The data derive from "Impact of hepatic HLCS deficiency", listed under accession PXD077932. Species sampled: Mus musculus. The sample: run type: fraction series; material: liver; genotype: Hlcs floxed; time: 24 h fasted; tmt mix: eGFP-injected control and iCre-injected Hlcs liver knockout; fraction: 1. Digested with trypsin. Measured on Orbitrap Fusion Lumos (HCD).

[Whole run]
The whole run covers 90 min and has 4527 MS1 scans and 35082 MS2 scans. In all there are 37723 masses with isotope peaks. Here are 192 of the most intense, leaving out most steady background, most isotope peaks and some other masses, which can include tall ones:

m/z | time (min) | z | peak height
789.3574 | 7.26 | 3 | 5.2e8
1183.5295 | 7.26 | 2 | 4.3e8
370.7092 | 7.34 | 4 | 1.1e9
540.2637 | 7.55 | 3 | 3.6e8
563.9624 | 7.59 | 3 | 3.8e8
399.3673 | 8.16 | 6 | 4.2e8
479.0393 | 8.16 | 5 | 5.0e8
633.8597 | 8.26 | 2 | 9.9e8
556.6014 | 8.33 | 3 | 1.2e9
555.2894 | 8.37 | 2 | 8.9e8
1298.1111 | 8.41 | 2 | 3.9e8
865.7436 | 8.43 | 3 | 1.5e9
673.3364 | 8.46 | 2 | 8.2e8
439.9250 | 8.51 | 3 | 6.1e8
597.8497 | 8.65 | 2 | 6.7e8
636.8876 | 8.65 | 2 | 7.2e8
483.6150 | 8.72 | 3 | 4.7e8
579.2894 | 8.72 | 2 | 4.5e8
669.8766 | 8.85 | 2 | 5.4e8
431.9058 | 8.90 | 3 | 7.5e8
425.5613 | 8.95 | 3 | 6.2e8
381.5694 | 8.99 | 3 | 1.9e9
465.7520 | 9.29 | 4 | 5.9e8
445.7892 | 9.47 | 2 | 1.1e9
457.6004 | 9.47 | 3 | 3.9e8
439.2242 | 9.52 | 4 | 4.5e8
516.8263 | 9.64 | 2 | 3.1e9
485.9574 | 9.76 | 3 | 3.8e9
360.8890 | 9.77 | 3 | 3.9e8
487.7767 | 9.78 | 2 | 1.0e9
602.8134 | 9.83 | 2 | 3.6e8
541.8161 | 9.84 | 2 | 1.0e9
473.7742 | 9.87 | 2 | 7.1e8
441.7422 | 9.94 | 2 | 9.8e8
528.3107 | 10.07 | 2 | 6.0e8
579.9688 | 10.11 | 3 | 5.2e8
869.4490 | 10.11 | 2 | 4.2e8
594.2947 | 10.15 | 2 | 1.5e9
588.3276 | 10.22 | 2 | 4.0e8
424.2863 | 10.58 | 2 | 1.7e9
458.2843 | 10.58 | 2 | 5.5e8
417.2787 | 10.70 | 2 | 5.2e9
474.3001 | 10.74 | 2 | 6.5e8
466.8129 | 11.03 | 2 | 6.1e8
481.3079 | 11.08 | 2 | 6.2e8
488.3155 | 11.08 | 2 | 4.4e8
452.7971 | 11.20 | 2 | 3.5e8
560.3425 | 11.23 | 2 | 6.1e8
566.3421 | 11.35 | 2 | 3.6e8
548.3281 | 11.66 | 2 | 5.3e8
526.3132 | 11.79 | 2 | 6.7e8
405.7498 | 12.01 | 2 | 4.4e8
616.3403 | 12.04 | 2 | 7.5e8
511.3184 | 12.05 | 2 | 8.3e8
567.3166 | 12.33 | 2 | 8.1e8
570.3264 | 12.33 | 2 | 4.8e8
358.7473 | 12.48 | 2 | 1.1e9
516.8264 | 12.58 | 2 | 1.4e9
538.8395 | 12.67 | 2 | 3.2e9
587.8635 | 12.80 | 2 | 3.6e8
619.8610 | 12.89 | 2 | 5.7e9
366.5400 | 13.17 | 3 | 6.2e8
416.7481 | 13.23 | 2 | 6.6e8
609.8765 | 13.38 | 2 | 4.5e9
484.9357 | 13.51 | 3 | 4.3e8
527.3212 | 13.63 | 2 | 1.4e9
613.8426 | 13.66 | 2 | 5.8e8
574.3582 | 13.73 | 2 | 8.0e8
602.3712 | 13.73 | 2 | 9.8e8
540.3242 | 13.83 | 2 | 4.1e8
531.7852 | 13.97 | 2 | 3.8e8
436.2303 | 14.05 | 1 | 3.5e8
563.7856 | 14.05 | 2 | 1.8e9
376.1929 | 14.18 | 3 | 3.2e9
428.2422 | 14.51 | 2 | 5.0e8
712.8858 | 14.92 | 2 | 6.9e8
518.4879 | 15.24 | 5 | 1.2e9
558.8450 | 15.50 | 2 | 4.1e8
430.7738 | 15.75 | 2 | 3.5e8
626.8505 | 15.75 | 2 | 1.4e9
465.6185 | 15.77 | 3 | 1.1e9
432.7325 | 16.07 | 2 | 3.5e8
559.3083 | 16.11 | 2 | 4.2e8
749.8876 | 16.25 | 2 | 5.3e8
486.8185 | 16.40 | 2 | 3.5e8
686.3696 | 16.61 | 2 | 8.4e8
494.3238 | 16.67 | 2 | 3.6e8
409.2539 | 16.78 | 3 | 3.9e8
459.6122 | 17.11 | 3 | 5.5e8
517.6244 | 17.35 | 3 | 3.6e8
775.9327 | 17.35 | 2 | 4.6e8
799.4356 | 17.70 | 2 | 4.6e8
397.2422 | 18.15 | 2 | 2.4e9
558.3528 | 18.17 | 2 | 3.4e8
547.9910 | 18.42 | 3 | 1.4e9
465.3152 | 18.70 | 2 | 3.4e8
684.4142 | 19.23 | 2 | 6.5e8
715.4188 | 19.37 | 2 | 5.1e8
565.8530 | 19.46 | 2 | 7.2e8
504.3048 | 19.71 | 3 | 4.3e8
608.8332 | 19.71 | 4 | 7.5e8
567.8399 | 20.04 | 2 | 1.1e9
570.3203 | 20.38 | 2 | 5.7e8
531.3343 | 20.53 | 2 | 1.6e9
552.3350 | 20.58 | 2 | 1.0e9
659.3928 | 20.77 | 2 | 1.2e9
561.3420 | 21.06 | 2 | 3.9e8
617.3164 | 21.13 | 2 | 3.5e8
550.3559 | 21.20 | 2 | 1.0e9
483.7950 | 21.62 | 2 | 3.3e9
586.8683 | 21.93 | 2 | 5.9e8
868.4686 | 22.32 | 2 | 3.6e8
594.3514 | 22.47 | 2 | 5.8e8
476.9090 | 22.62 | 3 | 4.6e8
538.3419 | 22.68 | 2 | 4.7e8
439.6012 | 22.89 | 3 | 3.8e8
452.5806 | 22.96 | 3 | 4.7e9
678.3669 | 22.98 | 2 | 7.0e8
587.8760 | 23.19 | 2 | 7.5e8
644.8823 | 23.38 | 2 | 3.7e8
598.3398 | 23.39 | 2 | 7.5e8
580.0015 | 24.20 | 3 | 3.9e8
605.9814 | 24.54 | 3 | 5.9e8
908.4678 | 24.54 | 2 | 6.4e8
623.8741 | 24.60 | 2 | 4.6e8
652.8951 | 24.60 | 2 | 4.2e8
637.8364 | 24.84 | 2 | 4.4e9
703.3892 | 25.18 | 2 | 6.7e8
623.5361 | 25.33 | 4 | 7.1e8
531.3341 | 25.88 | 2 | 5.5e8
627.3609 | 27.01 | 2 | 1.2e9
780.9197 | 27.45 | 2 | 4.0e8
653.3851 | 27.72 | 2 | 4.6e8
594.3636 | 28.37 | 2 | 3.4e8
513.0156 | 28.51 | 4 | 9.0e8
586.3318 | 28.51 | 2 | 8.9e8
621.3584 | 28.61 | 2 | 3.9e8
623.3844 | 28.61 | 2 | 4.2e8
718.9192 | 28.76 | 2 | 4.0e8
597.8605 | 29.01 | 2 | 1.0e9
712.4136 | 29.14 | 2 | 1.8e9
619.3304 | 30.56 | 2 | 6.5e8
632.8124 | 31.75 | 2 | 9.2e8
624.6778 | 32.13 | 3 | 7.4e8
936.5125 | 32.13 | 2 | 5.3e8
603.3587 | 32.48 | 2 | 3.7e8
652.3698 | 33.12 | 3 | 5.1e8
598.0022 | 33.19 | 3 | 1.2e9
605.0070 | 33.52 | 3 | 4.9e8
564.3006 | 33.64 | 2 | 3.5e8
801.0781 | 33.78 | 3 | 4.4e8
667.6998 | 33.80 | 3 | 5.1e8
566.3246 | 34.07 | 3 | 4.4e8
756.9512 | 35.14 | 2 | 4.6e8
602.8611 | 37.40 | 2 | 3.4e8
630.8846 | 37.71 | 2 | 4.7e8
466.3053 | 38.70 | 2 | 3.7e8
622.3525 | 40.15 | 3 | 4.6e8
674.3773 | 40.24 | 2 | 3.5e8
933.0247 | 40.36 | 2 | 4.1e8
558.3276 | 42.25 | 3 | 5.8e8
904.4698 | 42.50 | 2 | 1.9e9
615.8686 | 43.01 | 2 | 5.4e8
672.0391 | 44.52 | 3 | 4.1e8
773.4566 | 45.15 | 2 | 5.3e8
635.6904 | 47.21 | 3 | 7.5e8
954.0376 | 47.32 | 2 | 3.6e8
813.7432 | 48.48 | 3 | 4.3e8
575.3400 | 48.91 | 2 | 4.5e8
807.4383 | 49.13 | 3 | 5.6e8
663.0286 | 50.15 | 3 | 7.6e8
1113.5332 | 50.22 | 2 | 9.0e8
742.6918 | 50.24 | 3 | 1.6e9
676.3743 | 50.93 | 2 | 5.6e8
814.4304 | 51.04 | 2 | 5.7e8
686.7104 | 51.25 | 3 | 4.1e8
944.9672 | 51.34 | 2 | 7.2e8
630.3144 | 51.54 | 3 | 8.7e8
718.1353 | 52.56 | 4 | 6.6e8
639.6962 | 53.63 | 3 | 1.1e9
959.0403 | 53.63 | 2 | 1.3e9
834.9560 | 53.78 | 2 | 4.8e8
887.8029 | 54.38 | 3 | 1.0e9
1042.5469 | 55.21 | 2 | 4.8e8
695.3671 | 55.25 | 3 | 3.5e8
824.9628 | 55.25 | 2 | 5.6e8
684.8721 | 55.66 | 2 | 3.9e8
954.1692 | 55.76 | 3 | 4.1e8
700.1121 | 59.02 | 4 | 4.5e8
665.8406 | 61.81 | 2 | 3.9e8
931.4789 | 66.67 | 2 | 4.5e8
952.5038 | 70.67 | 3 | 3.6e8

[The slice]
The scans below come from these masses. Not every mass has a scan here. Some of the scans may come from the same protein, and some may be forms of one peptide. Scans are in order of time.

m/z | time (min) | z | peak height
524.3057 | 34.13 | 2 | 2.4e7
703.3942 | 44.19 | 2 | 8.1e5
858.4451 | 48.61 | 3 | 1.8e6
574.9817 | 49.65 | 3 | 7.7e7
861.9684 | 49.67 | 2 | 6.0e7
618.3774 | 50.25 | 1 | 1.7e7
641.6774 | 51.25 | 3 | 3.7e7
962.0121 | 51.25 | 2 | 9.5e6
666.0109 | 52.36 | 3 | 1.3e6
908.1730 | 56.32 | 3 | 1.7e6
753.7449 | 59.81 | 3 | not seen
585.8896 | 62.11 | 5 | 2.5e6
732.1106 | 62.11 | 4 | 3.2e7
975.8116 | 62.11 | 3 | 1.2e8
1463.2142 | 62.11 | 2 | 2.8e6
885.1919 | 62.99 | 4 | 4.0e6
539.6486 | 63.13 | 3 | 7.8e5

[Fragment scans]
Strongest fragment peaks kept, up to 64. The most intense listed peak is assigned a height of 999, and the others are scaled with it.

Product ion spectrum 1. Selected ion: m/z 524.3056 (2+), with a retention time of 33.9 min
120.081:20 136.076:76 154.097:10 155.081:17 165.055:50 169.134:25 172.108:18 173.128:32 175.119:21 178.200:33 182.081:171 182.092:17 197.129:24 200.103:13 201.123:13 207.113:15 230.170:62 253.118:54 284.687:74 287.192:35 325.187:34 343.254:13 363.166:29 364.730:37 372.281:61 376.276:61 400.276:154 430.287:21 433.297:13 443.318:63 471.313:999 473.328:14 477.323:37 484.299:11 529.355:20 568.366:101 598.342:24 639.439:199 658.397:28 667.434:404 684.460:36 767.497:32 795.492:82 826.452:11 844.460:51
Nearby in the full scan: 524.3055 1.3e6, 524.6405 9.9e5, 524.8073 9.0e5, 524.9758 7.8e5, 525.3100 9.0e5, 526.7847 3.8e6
Marked peaks: 136.076 imm Y; 169.134 internal-PV-CO; 172.108 internal-QA-CO; 182.081 y1; 197.129 internal-PV; 200.103 internal-QA; 230.170 whole tag; 253.118 y2; 287.192 b1; 325.187 internal-PVQ; 363.166 y3-H2O; 372.281 a2; 400.276 b2; 443.318 a3; 471.313 b3; 568.366 b4; 639.439 a5; 667.434 b5; 767.497 a6; 795.492 b6
What it could be:
1. (+229.16)-GLAPVQAY: 0.99
From: Pyruvate carboxylase, mitochondrial (Pc, Q05920)

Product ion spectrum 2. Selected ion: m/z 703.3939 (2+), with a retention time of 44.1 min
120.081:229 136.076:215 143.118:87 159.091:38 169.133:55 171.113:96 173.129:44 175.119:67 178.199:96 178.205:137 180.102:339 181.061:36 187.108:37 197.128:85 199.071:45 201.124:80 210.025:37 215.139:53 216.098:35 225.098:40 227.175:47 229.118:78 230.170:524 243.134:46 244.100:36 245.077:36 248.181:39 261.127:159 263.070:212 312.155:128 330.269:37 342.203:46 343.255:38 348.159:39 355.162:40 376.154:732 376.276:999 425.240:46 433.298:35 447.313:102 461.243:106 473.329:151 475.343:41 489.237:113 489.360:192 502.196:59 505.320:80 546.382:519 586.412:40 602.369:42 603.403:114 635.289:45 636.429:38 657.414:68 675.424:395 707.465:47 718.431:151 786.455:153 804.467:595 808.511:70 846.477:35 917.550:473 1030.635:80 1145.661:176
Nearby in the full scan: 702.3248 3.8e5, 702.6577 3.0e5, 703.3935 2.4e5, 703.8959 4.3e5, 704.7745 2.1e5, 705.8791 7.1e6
Marked peaks: 143.118 internal-GL-CO; 171.113 internal-GL; 197.128 b2-CH4SO; 201.124 internal-DL-CO; 215.139 internal-LE-CO; 227.175 internal-LL; 229.118 internal-DL; 230.170 whole tag; 243.134 internal-LE; 261.127 b2; 263.070 internal-M(+15.99)D; 312.155 b3-CH4SO; 342.203 internal-DLL; 348.159 a3; 376.154 b3; 376.276 y1; 425.240 b4-CH4SO; 461.243 a4; 489.237 b4; 489.360 y2; 546.382 y3; 657.414 y4-H2O; 675.424 y4; 786.455 y5-H2O; 804.467 y5; 917.550 y6; 1030.635 y7; 1145.661 y8
What it could be:
1. LM(+15.99)DLLEEGLK(+229.16): 0.99
From: Arginine--tRNA ligase, cytoplasmic (Rars1, Q9D0I9)

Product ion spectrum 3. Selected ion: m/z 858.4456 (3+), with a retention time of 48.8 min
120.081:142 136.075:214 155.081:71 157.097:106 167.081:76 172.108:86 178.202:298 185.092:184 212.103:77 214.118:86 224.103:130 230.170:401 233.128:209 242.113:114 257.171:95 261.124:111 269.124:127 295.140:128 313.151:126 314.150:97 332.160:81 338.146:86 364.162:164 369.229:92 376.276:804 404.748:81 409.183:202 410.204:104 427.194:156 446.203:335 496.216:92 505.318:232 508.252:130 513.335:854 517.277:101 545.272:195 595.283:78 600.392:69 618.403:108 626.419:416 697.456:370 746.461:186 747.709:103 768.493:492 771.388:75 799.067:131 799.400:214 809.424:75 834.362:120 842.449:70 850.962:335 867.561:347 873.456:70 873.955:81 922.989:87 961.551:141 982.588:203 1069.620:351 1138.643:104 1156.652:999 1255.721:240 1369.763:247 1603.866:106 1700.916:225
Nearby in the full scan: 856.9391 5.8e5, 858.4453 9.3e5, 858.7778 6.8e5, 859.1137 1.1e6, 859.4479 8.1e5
Marked peaks: 120.081 imm F; 136.075 imm Y; 155.081 internal-GP; 157.097 internal-SP-CO; 167.081 internal-SP-H2O; 185.092 internal-SP; 212.103 b3; 214.118 internal-NV; 224.103 internal-PGS-H2O; 230.170 whole tag; 233.128 internal-PY-CO; 242.113 internal-PGS; 257.171 y2++; 261.124 internal-PY; 269.124 b4; 313.151 internal-PGSA; 314.150 internal-PSF-H2O; 332.160 internal-PSF; 338.146 b5-H2O; 376.276 y1; 409.183 b6-H2O; 427.194 b6; 446.203 internal-PSFN; 508.252 b7-H2O; 513.335 y2; 545.272 internal-PSFNV; 595.283 b8-H2O; 626.419 y3; 697.456 y4; 768.493 y5; 842.449 y14-NH3++; 850.962 y14++; 867.561 y6; 982.588 y7; 1069.620 y8; 1138.643 y9-H2O; 1156.652 y9; 1255.721 y10; 1369.763 y11; 1603.866 y13; 1700.916 y14
What it could be:
1. GGPGSAVSPYPSFNVSSDVAALHK(+229.16): 0.99
From: Annexin A1 (Anxa1, P10107)

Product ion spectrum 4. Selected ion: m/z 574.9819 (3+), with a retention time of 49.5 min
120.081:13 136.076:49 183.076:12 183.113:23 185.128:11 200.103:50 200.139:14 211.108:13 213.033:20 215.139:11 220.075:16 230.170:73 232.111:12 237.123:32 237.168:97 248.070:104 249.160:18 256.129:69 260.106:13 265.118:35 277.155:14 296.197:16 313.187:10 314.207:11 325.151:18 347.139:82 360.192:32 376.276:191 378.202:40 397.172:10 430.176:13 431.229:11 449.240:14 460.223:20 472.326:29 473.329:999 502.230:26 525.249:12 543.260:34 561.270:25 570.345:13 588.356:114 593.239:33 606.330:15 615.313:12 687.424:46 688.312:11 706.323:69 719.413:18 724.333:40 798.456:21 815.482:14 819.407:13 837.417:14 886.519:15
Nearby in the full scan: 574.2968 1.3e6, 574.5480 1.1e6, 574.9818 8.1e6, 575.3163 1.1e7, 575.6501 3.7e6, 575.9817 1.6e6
Marked peaks: 136.076 imm Y; 185.128 internal-LA; 200.103 internal-AQ; 215.139 internal-IT; 220.075 a2; 230.170 whole tag; 232.111 internal-C(+57.02)V-CO; 237.123 internal-TY-CO; 237.168 y2++; 248.070 b2; 249.160 internal-YL-CO; 260.106 internal-C(+57.02)V; 265.118 internal-TY; 277.155 internal-YL; 296.197 internal-VIT-H2O; 313.187 internal-LAQ; 314.207 internal-VIT; 347.139 b3; 360.192 internal-ITY-H2O; 376.276 y1; 378.202 internal-ITY; 449.240 internal-TYLA; 460.223 b4; 473.329 y2; 543.260 b5-H2O; 561.270 b5; 570.345 y3-H2O; 588.356 y3; 687.424 y4; 706.323 b6-H2O; 724.333 b6; 798.456 y5-NH3; 815.482 y5; 819.407 b7-H2O; 837.417 b7; 886.519 y6
What it could be:
1. SC(+57.02)VITYLAQVDPK(+229.16): 0.99
From: START domain-containing protein 10 (Stard10, Q9JMD3)

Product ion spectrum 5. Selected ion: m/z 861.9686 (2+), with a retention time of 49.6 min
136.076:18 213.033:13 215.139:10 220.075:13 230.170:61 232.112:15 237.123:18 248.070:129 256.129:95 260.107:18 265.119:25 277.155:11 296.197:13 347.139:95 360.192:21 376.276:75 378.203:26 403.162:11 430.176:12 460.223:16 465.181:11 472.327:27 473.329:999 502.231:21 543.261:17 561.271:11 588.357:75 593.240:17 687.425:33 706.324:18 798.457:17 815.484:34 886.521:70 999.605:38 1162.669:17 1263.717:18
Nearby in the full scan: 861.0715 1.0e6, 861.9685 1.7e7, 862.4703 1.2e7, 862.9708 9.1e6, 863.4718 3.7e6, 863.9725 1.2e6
The same neutral mass as scan 4, at another charge and at about the same time. Shared peaks include scan 4's b4, b5, y1, y2, y3, y4, y5 and y6.
Marked peaks: 136.076 imm Y; 215.139 internal-IT; 220.075 a2; 230.170 whole tag; 232.112 internal-C(+57.02)V-CO; 237.123 internal-TY-CO; 248.070 b2; 260.107 internal-C(+57.02)V; 265.119 internal-TY; 277.155 internal-YL; 347.139 b3; 360.192 internal-ITY-H2O; 376.276 y1; 378.203 internal-ITY; 460.223 b4; 473.329 y2; 543.261 b5-H2O; 561.271 b5; 588.357 y3; 687.425 y4; 706.324 b6-H2O; 798.457 y5-NH3; 815.484 y5; 886.521 y6; 999.605 y7; 1162.669 y8; 1263.717 y9
What it could be:
1. SC(+57.02)VITYLAQVDPK(+229.16): 0.99
From: START domain-containing protein 10 (Stard10, Q9JMD3)

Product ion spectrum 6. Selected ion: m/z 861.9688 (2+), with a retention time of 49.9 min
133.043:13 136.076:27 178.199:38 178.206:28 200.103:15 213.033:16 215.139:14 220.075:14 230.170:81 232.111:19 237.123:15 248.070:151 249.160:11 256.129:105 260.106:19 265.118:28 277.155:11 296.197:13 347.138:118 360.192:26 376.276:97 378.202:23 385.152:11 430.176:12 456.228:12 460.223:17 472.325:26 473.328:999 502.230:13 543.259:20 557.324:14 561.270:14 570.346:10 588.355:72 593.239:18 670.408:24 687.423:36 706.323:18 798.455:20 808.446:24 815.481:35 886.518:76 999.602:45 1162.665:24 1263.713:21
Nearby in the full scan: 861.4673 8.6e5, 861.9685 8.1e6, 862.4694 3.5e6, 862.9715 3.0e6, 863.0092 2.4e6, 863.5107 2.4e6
The same precursor as scan 5 and at about the same time. Recurring here: that scan's y2, y3, y4, y5, y6, y7, y8 and y9.
Marked peaks: 133.043 imm C(cam); 136.076 imm Y; 200.103 internal-AQ; 215.139 internal-IT; 220.075 a2; 230.170 whole tag; 232.111 internal-C(+57.02)V-CO; 237.123 internal-TY-CO; 248.070 b2; 249.160 internal-YL-CO; 260.106 internal-C(+57.02)V; 265.118 internal-TY; 277.155 internal-YL; 347.138 b3; 360.192 internal-ITY-H2O; 376.276 y1; 378.202 internal-ITY; 460.223 b4; 473.328 y2; 543.259 b5-H2O; 561.270 b5; 570.346 y3-H2O; 588.355 y3; 687.423 y4; 706.323 b6-H2O; 798.455 y5-NH3; 815.481 y5; 886.518 y6; 999.602 y7; 1162.665 y8; 1263.713 y9
What it could be:
1. SC(+57.02)VITYLAQVDPK(+229.16): 0.99
From: START domain-containing protein 10 (Stard10, Q9JMD3)

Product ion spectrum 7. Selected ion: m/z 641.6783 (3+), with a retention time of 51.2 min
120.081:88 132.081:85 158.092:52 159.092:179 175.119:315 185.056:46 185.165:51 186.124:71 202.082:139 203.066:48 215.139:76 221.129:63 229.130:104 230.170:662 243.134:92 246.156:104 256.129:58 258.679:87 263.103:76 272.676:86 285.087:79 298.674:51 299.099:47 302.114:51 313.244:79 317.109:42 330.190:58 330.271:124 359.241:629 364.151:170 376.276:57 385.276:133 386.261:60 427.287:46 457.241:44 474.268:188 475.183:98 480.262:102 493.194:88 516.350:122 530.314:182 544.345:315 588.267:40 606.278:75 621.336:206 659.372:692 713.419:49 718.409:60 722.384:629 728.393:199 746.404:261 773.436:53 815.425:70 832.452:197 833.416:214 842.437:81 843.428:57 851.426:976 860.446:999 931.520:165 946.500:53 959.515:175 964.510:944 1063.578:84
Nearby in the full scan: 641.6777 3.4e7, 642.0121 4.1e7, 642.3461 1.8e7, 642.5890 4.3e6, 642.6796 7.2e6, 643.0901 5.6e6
Marked peaks: 120.081 imm F; 158.092 y1-NH3; 159.092 imm W; 175.119 y1; 185.056 internal-DS-H2O; 202.082 internal-SN; 203.066 internal-DS; 215.139 internal-IE-CO; 229.130 y2-NH3; 230.170 whole tag; 243.134 internal-IE; 246.156 y2; 263.103 internal-FD; 272.676 b2++; 299.099 internal-DSN-H2O; 302.114 internal-WD; 317.109 internal-DSN; 330.190 b3++; 330.271 a1; 359.241 y3; 364.151 internal-TFD; 457.241 y4-NH3; 474.268 y4; 480.262 b6++; 493.194 internal-ETFD; 516.350 a2; 544.345 b2; 621.336 y5; 659.372 b3; 718.409 a4; 722.384 y6; 728.393 b4-H2O; 746.404 b4; 832.452 a5; 833.416 y7-H2O; 842.437 b5-H2O; 843.428 b5-NH3; 851.426 y7; 860.446 b5; 931.520 a6; 946.500 y8-H2O; 959.515 b6; 964.510 y8; 1063.578 y9
What it could be:
1. K(+229.16)WDSNVIETFDIAR: 0.90
2. (+229.16)-KWDSNVIETFDIAR: 0.05
Localization is not certain.
From: START domain-containing protein 10 (Stard10, Q9JMD3)

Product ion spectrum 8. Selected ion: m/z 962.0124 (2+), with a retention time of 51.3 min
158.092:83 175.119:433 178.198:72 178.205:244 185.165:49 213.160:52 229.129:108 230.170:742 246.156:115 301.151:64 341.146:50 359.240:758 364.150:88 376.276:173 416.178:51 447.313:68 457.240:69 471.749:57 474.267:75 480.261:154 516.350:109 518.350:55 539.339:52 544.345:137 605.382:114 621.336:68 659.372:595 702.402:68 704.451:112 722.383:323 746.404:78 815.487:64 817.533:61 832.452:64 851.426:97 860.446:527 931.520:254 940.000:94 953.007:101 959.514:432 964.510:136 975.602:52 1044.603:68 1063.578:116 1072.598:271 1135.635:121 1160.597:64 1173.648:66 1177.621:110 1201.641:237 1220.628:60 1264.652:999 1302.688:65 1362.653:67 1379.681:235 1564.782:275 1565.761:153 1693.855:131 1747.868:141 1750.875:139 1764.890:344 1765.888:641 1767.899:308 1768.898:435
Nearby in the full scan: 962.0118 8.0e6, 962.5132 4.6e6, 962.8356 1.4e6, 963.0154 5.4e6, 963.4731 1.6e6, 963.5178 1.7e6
The same neutral mass as scan 7, at another charge and at about the same time. Shared peaks include scan 7's y2, y3, y4, y5, y6, y7, y8 and y9.
Marked peaks: 158.092 y1-NH3; 175.119 y1; 185.165 internal-VI-CO; 213.160 internal-VI; 229.129 y2-NH3; 230.170 whole tag; 246.156 y2; 301.151 internal-SNV; 359.240 y3; 364.150 internal-TFD; 416.178 internal-DSNV; 457.240 y4-NH3; 474.267 y4; 516.350 a2; 544.345 b2; 621.336 y5; 659.372 b3; 722.383 y6; 746.404 b4; 832.452 a5; 851.426 y7; 860.446 b5; 931.520 a6; 953.007 precursor-H2O++; 959.514 b6; 964.510 y8; 1044.603 a7; 1063.578 y9; 1072.598 b7; 1160.597 y10-NH3; 1173.648 a8; 1177.621 y10; 1201.641 b8; 1264.652 y11; 1302.688 b9; 1362.653 y12-NH3; 1379.681 y12; 1564.782 b11; 1565.761 y13
What it could be:
1. K(+229.16)WDSNVIETFDIAR: 0.95
From: START domain-containing protein 10 (Stard10, Q9JMD3)

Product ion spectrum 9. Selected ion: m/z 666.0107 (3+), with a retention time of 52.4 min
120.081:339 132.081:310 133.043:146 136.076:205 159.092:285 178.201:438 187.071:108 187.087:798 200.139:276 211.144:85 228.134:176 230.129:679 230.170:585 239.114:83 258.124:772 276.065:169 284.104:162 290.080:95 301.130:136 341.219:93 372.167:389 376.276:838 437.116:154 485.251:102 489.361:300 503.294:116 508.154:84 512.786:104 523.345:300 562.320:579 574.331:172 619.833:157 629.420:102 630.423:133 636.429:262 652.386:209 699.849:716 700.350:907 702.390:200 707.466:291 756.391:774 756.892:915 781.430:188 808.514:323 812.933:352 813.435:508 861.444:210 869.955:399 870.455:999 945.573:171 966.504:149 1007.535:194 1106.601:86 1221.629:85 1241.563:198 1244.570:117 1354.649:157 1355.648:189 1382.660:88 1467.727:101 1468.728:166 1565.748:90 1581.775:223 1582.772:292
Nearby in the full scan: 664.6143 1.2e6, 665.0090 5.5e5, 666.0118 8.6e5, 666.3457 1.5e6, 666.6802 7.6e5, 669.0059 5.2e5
Marked peaks: 120.081 imm F; 133.043 imm C(cam); 159.092 imm W; 200.139 internal-NL-CO; 228.134 internal-NL; 230.129 a2; 230.170 whole tag; 258.124 b2; 276.065 internal-C(+57.02)D; 301.130 internal-WN; 341.219 internal-NLI; 372.167 b3; 376.276 y1; 485.251 b4; 512.786 y6++; 523.345 y2; 562.320 y7++; 619.833 y8++; 652.386 y3; 699.849 y9++; 700.350 y9++ isotope; 756.391 y10++; 756.892 y10++ isotope; 781.430 y4; 812.933 y11++; 813.435 y11++ isotope; 861.444 y12-NH3++; 869.955 y12++; 1007.535 y6-NH3; 1106.601 y7-NH3; 1221.629 y8-NH3
What it could be:
1. AWNLIC(+57.02)DVSREEFK(+229.16): 0.99
From: Arginine--tRNA ligase, cytoplasmic (Rars1, Q9D0I9)

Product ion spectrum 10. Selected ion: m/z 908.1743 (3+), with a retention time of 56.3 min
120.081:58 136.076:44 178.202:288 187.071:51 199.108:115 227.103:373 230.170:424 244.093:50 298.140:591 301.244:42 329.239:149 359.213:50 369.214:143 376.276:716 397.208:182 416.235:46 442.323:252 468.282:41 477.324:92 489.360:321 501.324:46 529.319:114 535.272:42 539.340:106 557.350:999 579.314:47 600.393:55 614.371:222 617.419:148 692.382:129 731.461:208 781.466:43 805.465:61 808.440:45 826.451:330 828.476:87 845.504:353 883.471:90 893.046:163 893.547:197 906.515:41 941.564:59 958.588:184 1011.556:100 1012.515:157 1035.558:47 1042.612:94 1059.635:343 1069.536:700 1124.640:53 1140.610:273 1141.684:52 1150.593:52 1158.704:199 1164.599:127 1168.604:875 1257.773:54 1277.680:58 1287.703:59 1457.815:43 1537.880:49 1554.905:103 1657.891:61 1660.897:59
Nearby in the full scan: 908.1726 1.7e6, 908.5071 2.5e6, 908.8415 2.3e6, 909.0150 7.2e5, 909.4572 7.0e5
Marked peaks: 187.071 internal-GE; 199.108 internal-PE-CO; 227.103 internal-PE; 230.170 whole tag; 244.093 internal-GEG; 298.140 internal-PEA; 301.244 a1; 329.239 b1; 376.276 y1; 397.208 internal-VPEA; 442.323 b2; 489.360 y2; 539.340 b3-H2O; 557.350 b3; 600.393 y3-NH3; 614.371 b4; 617.419 y3; 731.461 y4; 808.440 b6-H2O; 826.451 b6; 828.476 y5-NH3; 845.504 y5; 883.471 b7; 941.564 y6-NH3; 958.588 y6; 1012.515 b8; 1042.612 y7-NH3; 1059.635 y7; 1069.536 b9; 1140.610 a10; 1141.684 y8-NH3; 1150.593 b10-H2O; 1158.704 y8; 1168.604 b10; 1257.773 y9; 1537.880 y12-NH3; 1554.905 y12
What it could be:
1. (+229.16)-VLN(+0.98)GPDGEGVPEAVVTLNNQIK(+229.16): 0.99
From: BOS complex subunit NOMO1 (Nomo1, Q6GQT9)

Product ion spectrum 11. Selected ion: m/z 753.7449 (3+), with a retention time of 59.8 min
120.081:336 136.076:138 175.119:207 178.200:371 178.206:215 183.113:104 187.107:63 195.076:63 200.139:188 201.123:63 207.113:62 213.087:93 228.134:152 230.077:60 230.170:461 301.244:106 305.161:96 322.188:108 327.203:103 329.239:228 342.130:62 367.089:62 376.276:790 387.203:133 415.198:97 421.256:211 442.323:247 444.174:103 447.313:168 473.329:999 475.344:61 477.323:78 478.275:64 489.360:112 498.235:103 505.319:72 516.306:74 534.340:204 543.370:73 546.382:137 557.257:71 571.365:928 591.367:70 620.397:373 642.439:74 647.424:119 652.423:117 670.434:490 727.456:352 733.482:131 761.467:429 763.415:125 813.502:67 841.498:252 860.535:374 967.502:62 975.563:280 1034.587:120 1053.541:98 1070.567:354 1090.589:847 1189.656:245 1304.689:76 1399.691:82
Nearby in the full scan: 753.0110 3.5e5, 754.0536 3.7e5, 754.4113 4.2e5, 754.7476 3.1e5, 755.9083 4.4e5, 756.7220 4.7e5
Marked peaks: 120.081 imm F; 175.119 y1; 200.139 internal-NI-CO; 228.134 internal-NI; 230.077 internal-ND; 230.170 whole tag; 301.244 a1; 305.161 y2-NH3; 322.188 y2; 327.203 internal-VNI; 329.239 b1; 421.256 y3; 442.323 b2; 444.174 internal-NDVD; 534.340 y4; 543.370 a3; 571.365 b3; 642.439 a4; 647.424 y5; 652.423 b4-H2O; 670.434 b4; 727.456 b5; 761.467 y6; 813.502 a6; 841.498 b6; 860.535 y7; 975.563 y8; 1053.541 b8-NH3; 1070.567 b8; 1090.589 y9; 1189.656 y10; 1304.689 y11; 1399.691 b11
What it could be:
1. (+229.16)-VIEVGNNDVDDVNIIVFR: 0.99
From: BOS complex subunit NOMO1 (Nomo1, Q6GQT9)

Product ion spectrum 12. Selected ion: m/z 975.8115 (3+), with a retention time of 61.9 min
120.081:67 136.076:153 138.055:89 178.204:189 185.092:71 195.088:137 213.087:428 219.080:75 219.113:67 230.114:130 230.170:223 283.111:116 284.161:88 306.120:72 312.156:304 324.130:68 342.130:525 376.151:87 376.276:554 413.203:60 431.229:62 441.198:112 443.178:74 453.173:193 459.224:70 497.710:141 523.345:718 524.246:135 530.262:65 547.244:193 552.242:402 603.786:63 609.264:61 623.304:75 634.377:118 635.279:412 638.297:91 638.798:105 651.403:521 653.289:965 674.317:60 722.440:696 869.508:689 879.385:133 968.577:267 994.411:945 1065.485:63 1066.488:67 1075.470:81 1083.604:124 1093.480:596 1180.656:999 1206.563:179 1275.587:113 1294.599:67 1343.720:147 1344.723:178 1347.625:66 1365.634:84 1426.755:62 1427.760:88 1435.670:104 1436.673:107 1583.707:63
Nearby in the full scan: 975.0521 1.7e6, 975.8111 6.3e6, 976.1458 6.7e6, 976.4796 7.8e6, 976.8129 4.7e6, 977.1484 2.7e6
Marked peaks: 120.081 imm F; 136.076 imm Y; 185.092 internal-PD-CO; 195.088 b2; 213.087 internal-PD; 219.080 internal-AM(+15.99); 219.113 internal-FA; 230.114 internal-SAA; 230.170 whole tag; 306.120 b3-H2O; 312.156 internal-PDV; 324.130 b3; 342.130 internal-PED; 376.151 internal-YPD; 376.276 y1; 441.198 internal-PEDV; 443.178 internal-TPED; 453.173 b4; 459.224 internal-PDVF; 497.710 b9++; 523.345 y2; 524.246 a5; 530.262 internal-PDVFA; 547.244 b10++; 552.242 b5; 603.786 b11++; 634.377 y3-NH3; 635.279 b6-H2O; 638.297 b12-H2O++; 638.798 b12-H2O++ isotope; 651.403 y3; 653.289 b6; 722.440 y4; 869.508 y5; 879.385 b8; 968.577 y6; 994.411 b9; 1065.485 a10; 1066.488 a10 isotope; 1075.470 b10-H2O; 1083.604 y7; 1093.480 b10; 1180.656 y8; 1206.563 b11; 1275.587 b23++; 1343.720 y9; 1344.723 y9 isotope; 1426.755 y10-CH4SO; 1427.760 y10-CH4SO isotope; 1435.670 b14; 1436.673 b14 isotope
What it could be:
1. HGEEVTPEDVLSAAM(+15.99)YPDVFAQFK(+229.16): 0.99
From: Pyruvate carboxylase, mitochondrial (Pc, Q05920)

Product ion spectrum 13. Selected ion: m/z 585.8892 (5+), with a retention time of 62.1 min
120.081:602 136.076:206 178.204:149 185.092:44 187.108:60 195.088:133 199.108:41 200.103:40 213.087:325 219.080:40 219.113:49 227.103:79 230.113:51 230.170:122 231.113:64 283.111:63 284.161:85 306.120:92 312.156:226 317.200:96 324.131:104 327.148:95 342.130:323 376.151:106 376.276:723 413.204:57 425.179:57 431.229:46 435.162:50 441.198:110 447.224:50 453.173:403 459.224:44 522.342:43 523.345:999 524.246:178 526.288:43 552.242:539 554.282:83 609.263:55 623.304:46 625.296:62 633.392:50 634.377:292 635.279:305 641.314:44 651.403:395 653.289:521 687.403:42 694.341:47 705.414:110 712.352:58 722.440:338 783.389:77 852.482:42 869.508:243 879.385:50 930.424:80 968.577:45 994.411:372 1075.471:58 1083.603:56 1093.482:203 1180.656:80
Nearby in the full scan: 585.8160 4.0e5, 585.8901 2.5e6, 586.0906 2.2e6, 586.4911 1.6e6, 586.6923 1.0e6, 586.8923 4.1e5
The same neutral mass as scan 12, at another charge and at about the same time. The peaks in common include scan 12's y1, y2, y3, y4, y5, y6, y7 and y8.
Marked peaks: 120.081 imm F; 136.076 imm Y; 185.092 internal-PD-CO; 195.088 b2; 199.108 internal-TP; 200.103 internal-AQ; 213.087 internal-PD; 219.080 internal-AM(+15.99); 219.113 internal-FA; 227.103 internal-PE; 230.113 internal-SAA; 230.170 whole tag; 306.120 b3-H2O; 312.156 internal-PDV; 324.131 b3; 327.148 b6++; 342.130 internal-PED; 376.151 internal-YPD; 376.276 y1; 425.179 a4; 435.162 b4-H2O; 441.198 internal-PEDV; 453.173 b4; 459.224 internal-PDVF; 523.345 y2; 524.246 a5; 552.242 b5; 554.282 internal-PEDVL; 625.296 a6; 633.392 y3-H2O; 634.377 y3-NH3; 635.279 b6-H2O; 641.314 internal-PEDVLS; 651.403 y3; 653.289 b6; 705.414 y4-NH3; 722.440 y4; 852.482 y5-NH3; 869.508 y5; 879.385 b8; 968.577 y6; 994.411 b9; 1075.471 b10-H2O; 1083.603 y7; 1093.482 b10; 1180.656 y8
What it could be:
1. HGEEVTPEDVLSAAM(+15.99)YPDVFAQFK(+229.16): 0.99
From: Pyruvate carboxylase, mitochondrial (Pc, Q05920)

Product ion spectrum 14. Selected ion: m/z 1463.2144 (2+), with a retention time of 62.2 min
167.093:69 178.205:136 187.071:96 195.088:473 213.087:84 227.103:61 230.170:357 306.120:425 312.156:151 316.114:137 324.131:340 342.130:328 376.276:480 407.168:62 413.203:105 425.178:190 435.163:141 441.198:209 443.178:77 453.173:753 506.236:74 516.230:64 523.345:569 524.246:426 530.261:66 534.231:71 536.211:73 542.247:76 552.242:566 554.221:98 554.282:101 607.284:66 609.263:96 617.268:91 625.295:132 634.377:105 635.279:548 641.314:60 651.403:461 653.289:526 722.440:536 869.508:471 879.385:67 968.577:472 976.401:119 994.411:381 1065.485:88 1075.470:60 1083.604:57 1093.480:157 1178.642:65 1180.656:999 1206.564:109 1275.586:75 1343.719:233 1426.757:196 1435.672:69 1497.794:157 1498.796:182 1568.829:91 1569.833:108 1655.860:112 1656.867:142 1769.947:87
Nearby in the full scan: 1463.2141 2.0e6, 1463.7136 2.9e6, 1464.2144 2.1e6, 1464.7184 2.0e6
The same neutral mass as scan 12, in a different charge state and at about the same time. Shared peaks include that scan's y2, y3, y4, y5, y6, y7, y8 and y9.
Marked peaks: 167.093 a2; 187.071 internal-GE; 195.088 b2; 213.087 internal-PD; 227.103 internal-PE; 230.170 whole tag; 306.120 b3-H2O; 312.156 internal-PDV; 316.114 internal-GEE; 324.131 b3; 342.130 internal-PED; 376.276 y1; 425.178 a4; 435.163 b4-H2O; 441.198 internal-PEDV; 443.178 internal-TPED; 453.173 b4; 523.345 y2; 524.246 a5; 530.261 internal-PDVFA; 534.231 b5-H2O; 552.242 b5; 554.282 internal-PEDVL; 625.295 a6; 634.377 y3-NH3; 635.279 b6-H2O; 641.314 internal-PEDVLS; 651.403 y3; 653.289 b6; 722.440 y4; 869.508 y5; 879.385 b8; 968.577 y6; 976.401 b9-H2O; 994.411 b9; 1065.485 a10; 1075.470 b10-H2O; 1083.604 y7; 1093.480 b10; 1180.656 y8; 1206.564 b11; 1275.586 b23++; 1343.719 y9; 1426.757 y10-CH4SO; 1435.672 b14; 1497.794 y11-CH4SO; 1498.796 y11-CH4SO isotope; 1568.829 y12-CH4SO; 1569.833 y12-CH4SO isotope; 1655.860 y13-CH4SO; 1656.867 y13-CH4SO isotope
What it could be:
1. HGEEVTPEDVLSAAM(+15.99)YPDVFAQFK(+229.16): 0.99
From: Pyruvate carboxylase, mitochondrial (Pc, Q05920)

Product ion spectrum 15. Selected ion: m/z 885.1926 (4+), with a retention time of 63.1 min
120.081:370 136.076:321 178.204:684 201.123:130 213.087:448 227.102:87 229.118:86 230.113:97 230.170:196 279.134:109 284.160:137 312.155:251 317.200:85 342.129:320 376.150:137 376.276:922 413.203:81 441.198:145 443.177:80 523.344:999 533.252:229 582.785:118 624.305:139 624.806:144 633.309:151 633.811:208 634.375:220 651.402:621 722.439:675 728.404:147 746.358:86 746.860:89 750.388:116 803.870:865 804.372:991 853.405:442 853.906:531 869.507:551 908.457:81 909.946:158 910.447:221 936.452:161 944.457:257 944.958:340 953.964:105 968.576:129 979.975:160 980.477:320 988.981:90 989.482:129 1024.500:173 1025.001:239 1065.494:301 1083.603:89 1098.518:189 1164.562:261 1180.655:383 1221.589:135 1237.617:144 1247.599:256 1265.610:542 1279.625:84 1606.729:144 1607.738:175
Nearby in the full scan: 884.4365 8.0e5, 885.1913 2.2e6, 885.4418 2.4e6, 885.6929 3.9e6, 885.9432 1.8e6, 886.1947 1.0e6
Against scan 14, the neutral mass is about 612.33 Da heavier. Recurring here: scan 14's y1, y2, y3, y4, y5, y6, y7 and y8. Shifted by that mass: that scan's b3 to 936.452 (b8 here), b4 to 1065.494 (b9 here), b5 to 1164.562 (b10 here), b6 to 1265.610 (b11 here), b9 to 1606.729 (b14 here).
Marked peaks: 120.081 imm F; 136.076 imm Y; 201.123 a2; 213.087 internal-PD; 227.102 internal-PE; 229.118 b2; 230.113 internal-SAA; 230.170 whole tag; 312.155 internal-PDV; 342.129 internal-PED; 376.150 internal-YPD; 376.276 y1; 441.198 internal-PEDV; 443.177 internal-TPED; 523.344 y2; 533.252 b9++; 582.785 b10++; 624.305 b11-H2O++; 624.806 b11-H2O++ isotope; 633.309 b11++; 633.811 b11++ isotope; 634.375 y3-NH3; 651.402 y3; 722.439 y4; 746.358 b13++; 746.860 b13++ isotope; 750.388 b6; 803.870 b14++; 804.372 b14++ isotope; 853.405 b15++; 853.906 b15++ isotope; 869.507 y5; 908.457 y14-NH3++; 909.946 b16++; 910.447 b16++ isotope; 936.452 b8; 944.457 b17-H2O++; 944.958 b17-H2O++ isotope; 968.576 y6; 979.975 b18-H2O++; 980.477 b18-H2O++ isotope; 988.981 b18++; 989.482 b18++ isotope; 1024.500 b19++; 1025.001 b19++ isotope; 1065.494 b9; 1083.603 y7; 1164.562 b10; 1180.655 y8; 1237.617 a11; 1247.599 b11-H2O; 1265.610 b11; 1606.729 b14; 1607.738 b14 isotope
What it could be:
1. DLIDRHGEEVTPEDVLSAAM(+15.99)YPDVFAQFK(+229.16): 0.99
From: Pyruvate carboxylase, mitochondrial (Pc, Q05920)

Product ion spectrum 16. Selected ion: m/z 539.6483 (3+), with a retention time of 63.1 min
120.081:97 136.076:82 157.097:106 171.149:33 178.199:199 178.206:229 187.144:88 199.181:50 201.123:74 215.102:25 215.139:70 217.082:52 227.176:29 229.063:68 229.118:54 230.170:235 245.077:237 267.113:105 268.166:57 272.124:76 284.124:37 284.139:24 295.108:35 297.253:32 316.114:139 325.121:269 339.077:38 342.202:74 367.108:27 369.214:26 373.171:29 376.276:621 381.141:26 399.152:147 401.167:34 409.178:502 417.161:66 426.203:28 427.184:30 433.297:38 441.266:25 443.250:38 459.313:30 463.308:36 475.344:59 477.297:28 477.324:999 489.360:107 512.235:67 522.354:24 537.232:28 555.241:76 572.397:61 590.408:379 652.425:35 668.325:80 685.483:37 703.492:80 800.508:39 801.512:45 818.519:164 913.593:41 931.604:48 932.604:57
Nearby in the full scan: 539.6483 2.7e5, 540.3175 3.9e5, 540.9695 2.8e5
Marked peaks: 157.097 b2; 187.144 internal-TI-CO; 199.181 internal-II-CO; 201.123 internal-ID-CO; 215.102 internal-VD; 215.139 internal-TI; 217.082 internal-DE-CO; 227.176 internal-II; 229.118 internal-ID; 230.170 whole tag; 245.077 internal-DE; 272.124 b3; 316.114 internal-DEA; 342.202 internal-IID; 373.171 a4; 376.276 y1; 401.167 b4; 417.161 internal-DEAT; 443.250 internal-TIID; 459.313 y2-H2O; 477.324 y2; 555.241 b6-H2O; 572.397 y3-H2O; 590.408 y3; 668.325 b7-H2O; 685.483 y4-H2O; 703.492 y4; 800.508 y5-H2O; 818.519 y5; 913.593 y6-H2O; 931.604 y6
What it could be:
1. GVDEATIIDILTK(+229.16): 0.99
From: Annexin A1 (Anxa1, P10107)

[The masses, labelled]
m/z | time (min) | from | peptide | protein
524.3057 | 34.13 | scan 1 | (+229.16)-GLAPVQAY | Pc
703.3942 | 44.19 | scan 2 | LM(+15.99)DLLEEGLK(+229.16) | Rars1
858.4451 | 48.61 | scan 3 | GGPGSAVSPYPSFNVSSDVAALHK(+229.16) | Anxa1
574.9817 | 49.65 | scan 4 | SC(+57.02)VITYLAQVDPK(+229.16) | Stard10
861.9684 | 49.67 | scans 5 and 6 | SC(+57.02)VITYLAQVDPK(+229.16) | Stard10
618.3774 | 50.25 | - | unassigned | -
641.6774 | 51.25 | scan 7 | K(+229.16)WDSNVIETFDIAR (site uncertain) | Stard10
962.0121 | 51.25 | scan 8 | K(+229.16)WDSNVIETFDIAR | Stard10
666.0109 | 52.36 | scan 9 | AWNLIC(+57.02)DVSREEFK(+229.16) | Rars1
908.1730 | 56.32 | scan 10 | (+229.16)-VLN(+0.98)GPDGEGVPEAVVTLNNQIK(+229.16) | Nomo1
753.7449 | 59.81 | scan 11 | (+229.16)-VIEVGNNDVDDVNIIVFR | Nomo1
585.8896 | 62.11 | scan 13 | HGEEVTPEDVLSAAM(+15.99)YPDVFAQFK(+229.16) | Pc
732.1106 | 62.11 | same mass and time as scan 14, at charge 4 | HGEEVTPEDVLSAAM(+15.99)YPDVFAQFK(+229.16) | Pc
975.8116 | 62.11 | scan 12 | HGEEVTPEDVLSAAM(+15.99)YPDVFAQFK(+229.16) | Pc
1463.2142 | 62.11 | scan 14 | HGEEVTPEDVLSAAM(+15.99)YPDVFAQFK(+229.16) | Pc
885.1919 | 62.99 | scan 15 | DLIDRHGEEVTPEDVLSAAM(+15.99)YPDVFAQFK(+229.16) | Pc
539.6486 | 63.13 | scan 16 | GVDEATIIDILTK(+229.16) | Anxa1

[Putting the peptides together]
- Scans 1, 12, 13, 14 and 15: 3 peptides of Pyruvate carboxylase, mitochondrial (Pc, Q05920). These scans cover residues 89-96 and 993-1021 of its 1178 residues.
- Scans 2 and 9: 2 peptides of Arginine--tRNA ligase, cytoplasmic (Rars1, Q9D0I9). These scans cover residues 307-320 and 462-471 of its 660 residues.
- Scans 3 and 16: 2 peptides of Annexin A1 (Anxa1, P10107). These scans cover residues 30-53 and 59-71 of its 346 residues.
- Scans 4, 5, 6, 7 and 8: 2 peptides of START domain-containing protein 10 (Stard10, Q9JMD3). These scans cover residues 94-107 and 180-192 of its 291 residues.
- Scans 10 and 11: 2 peptides of BOS complex subunit NOMO1 (Nomo1, Q6GQT9). These scans cover residues 327-348 and 1027-1044 of its 1214 residues.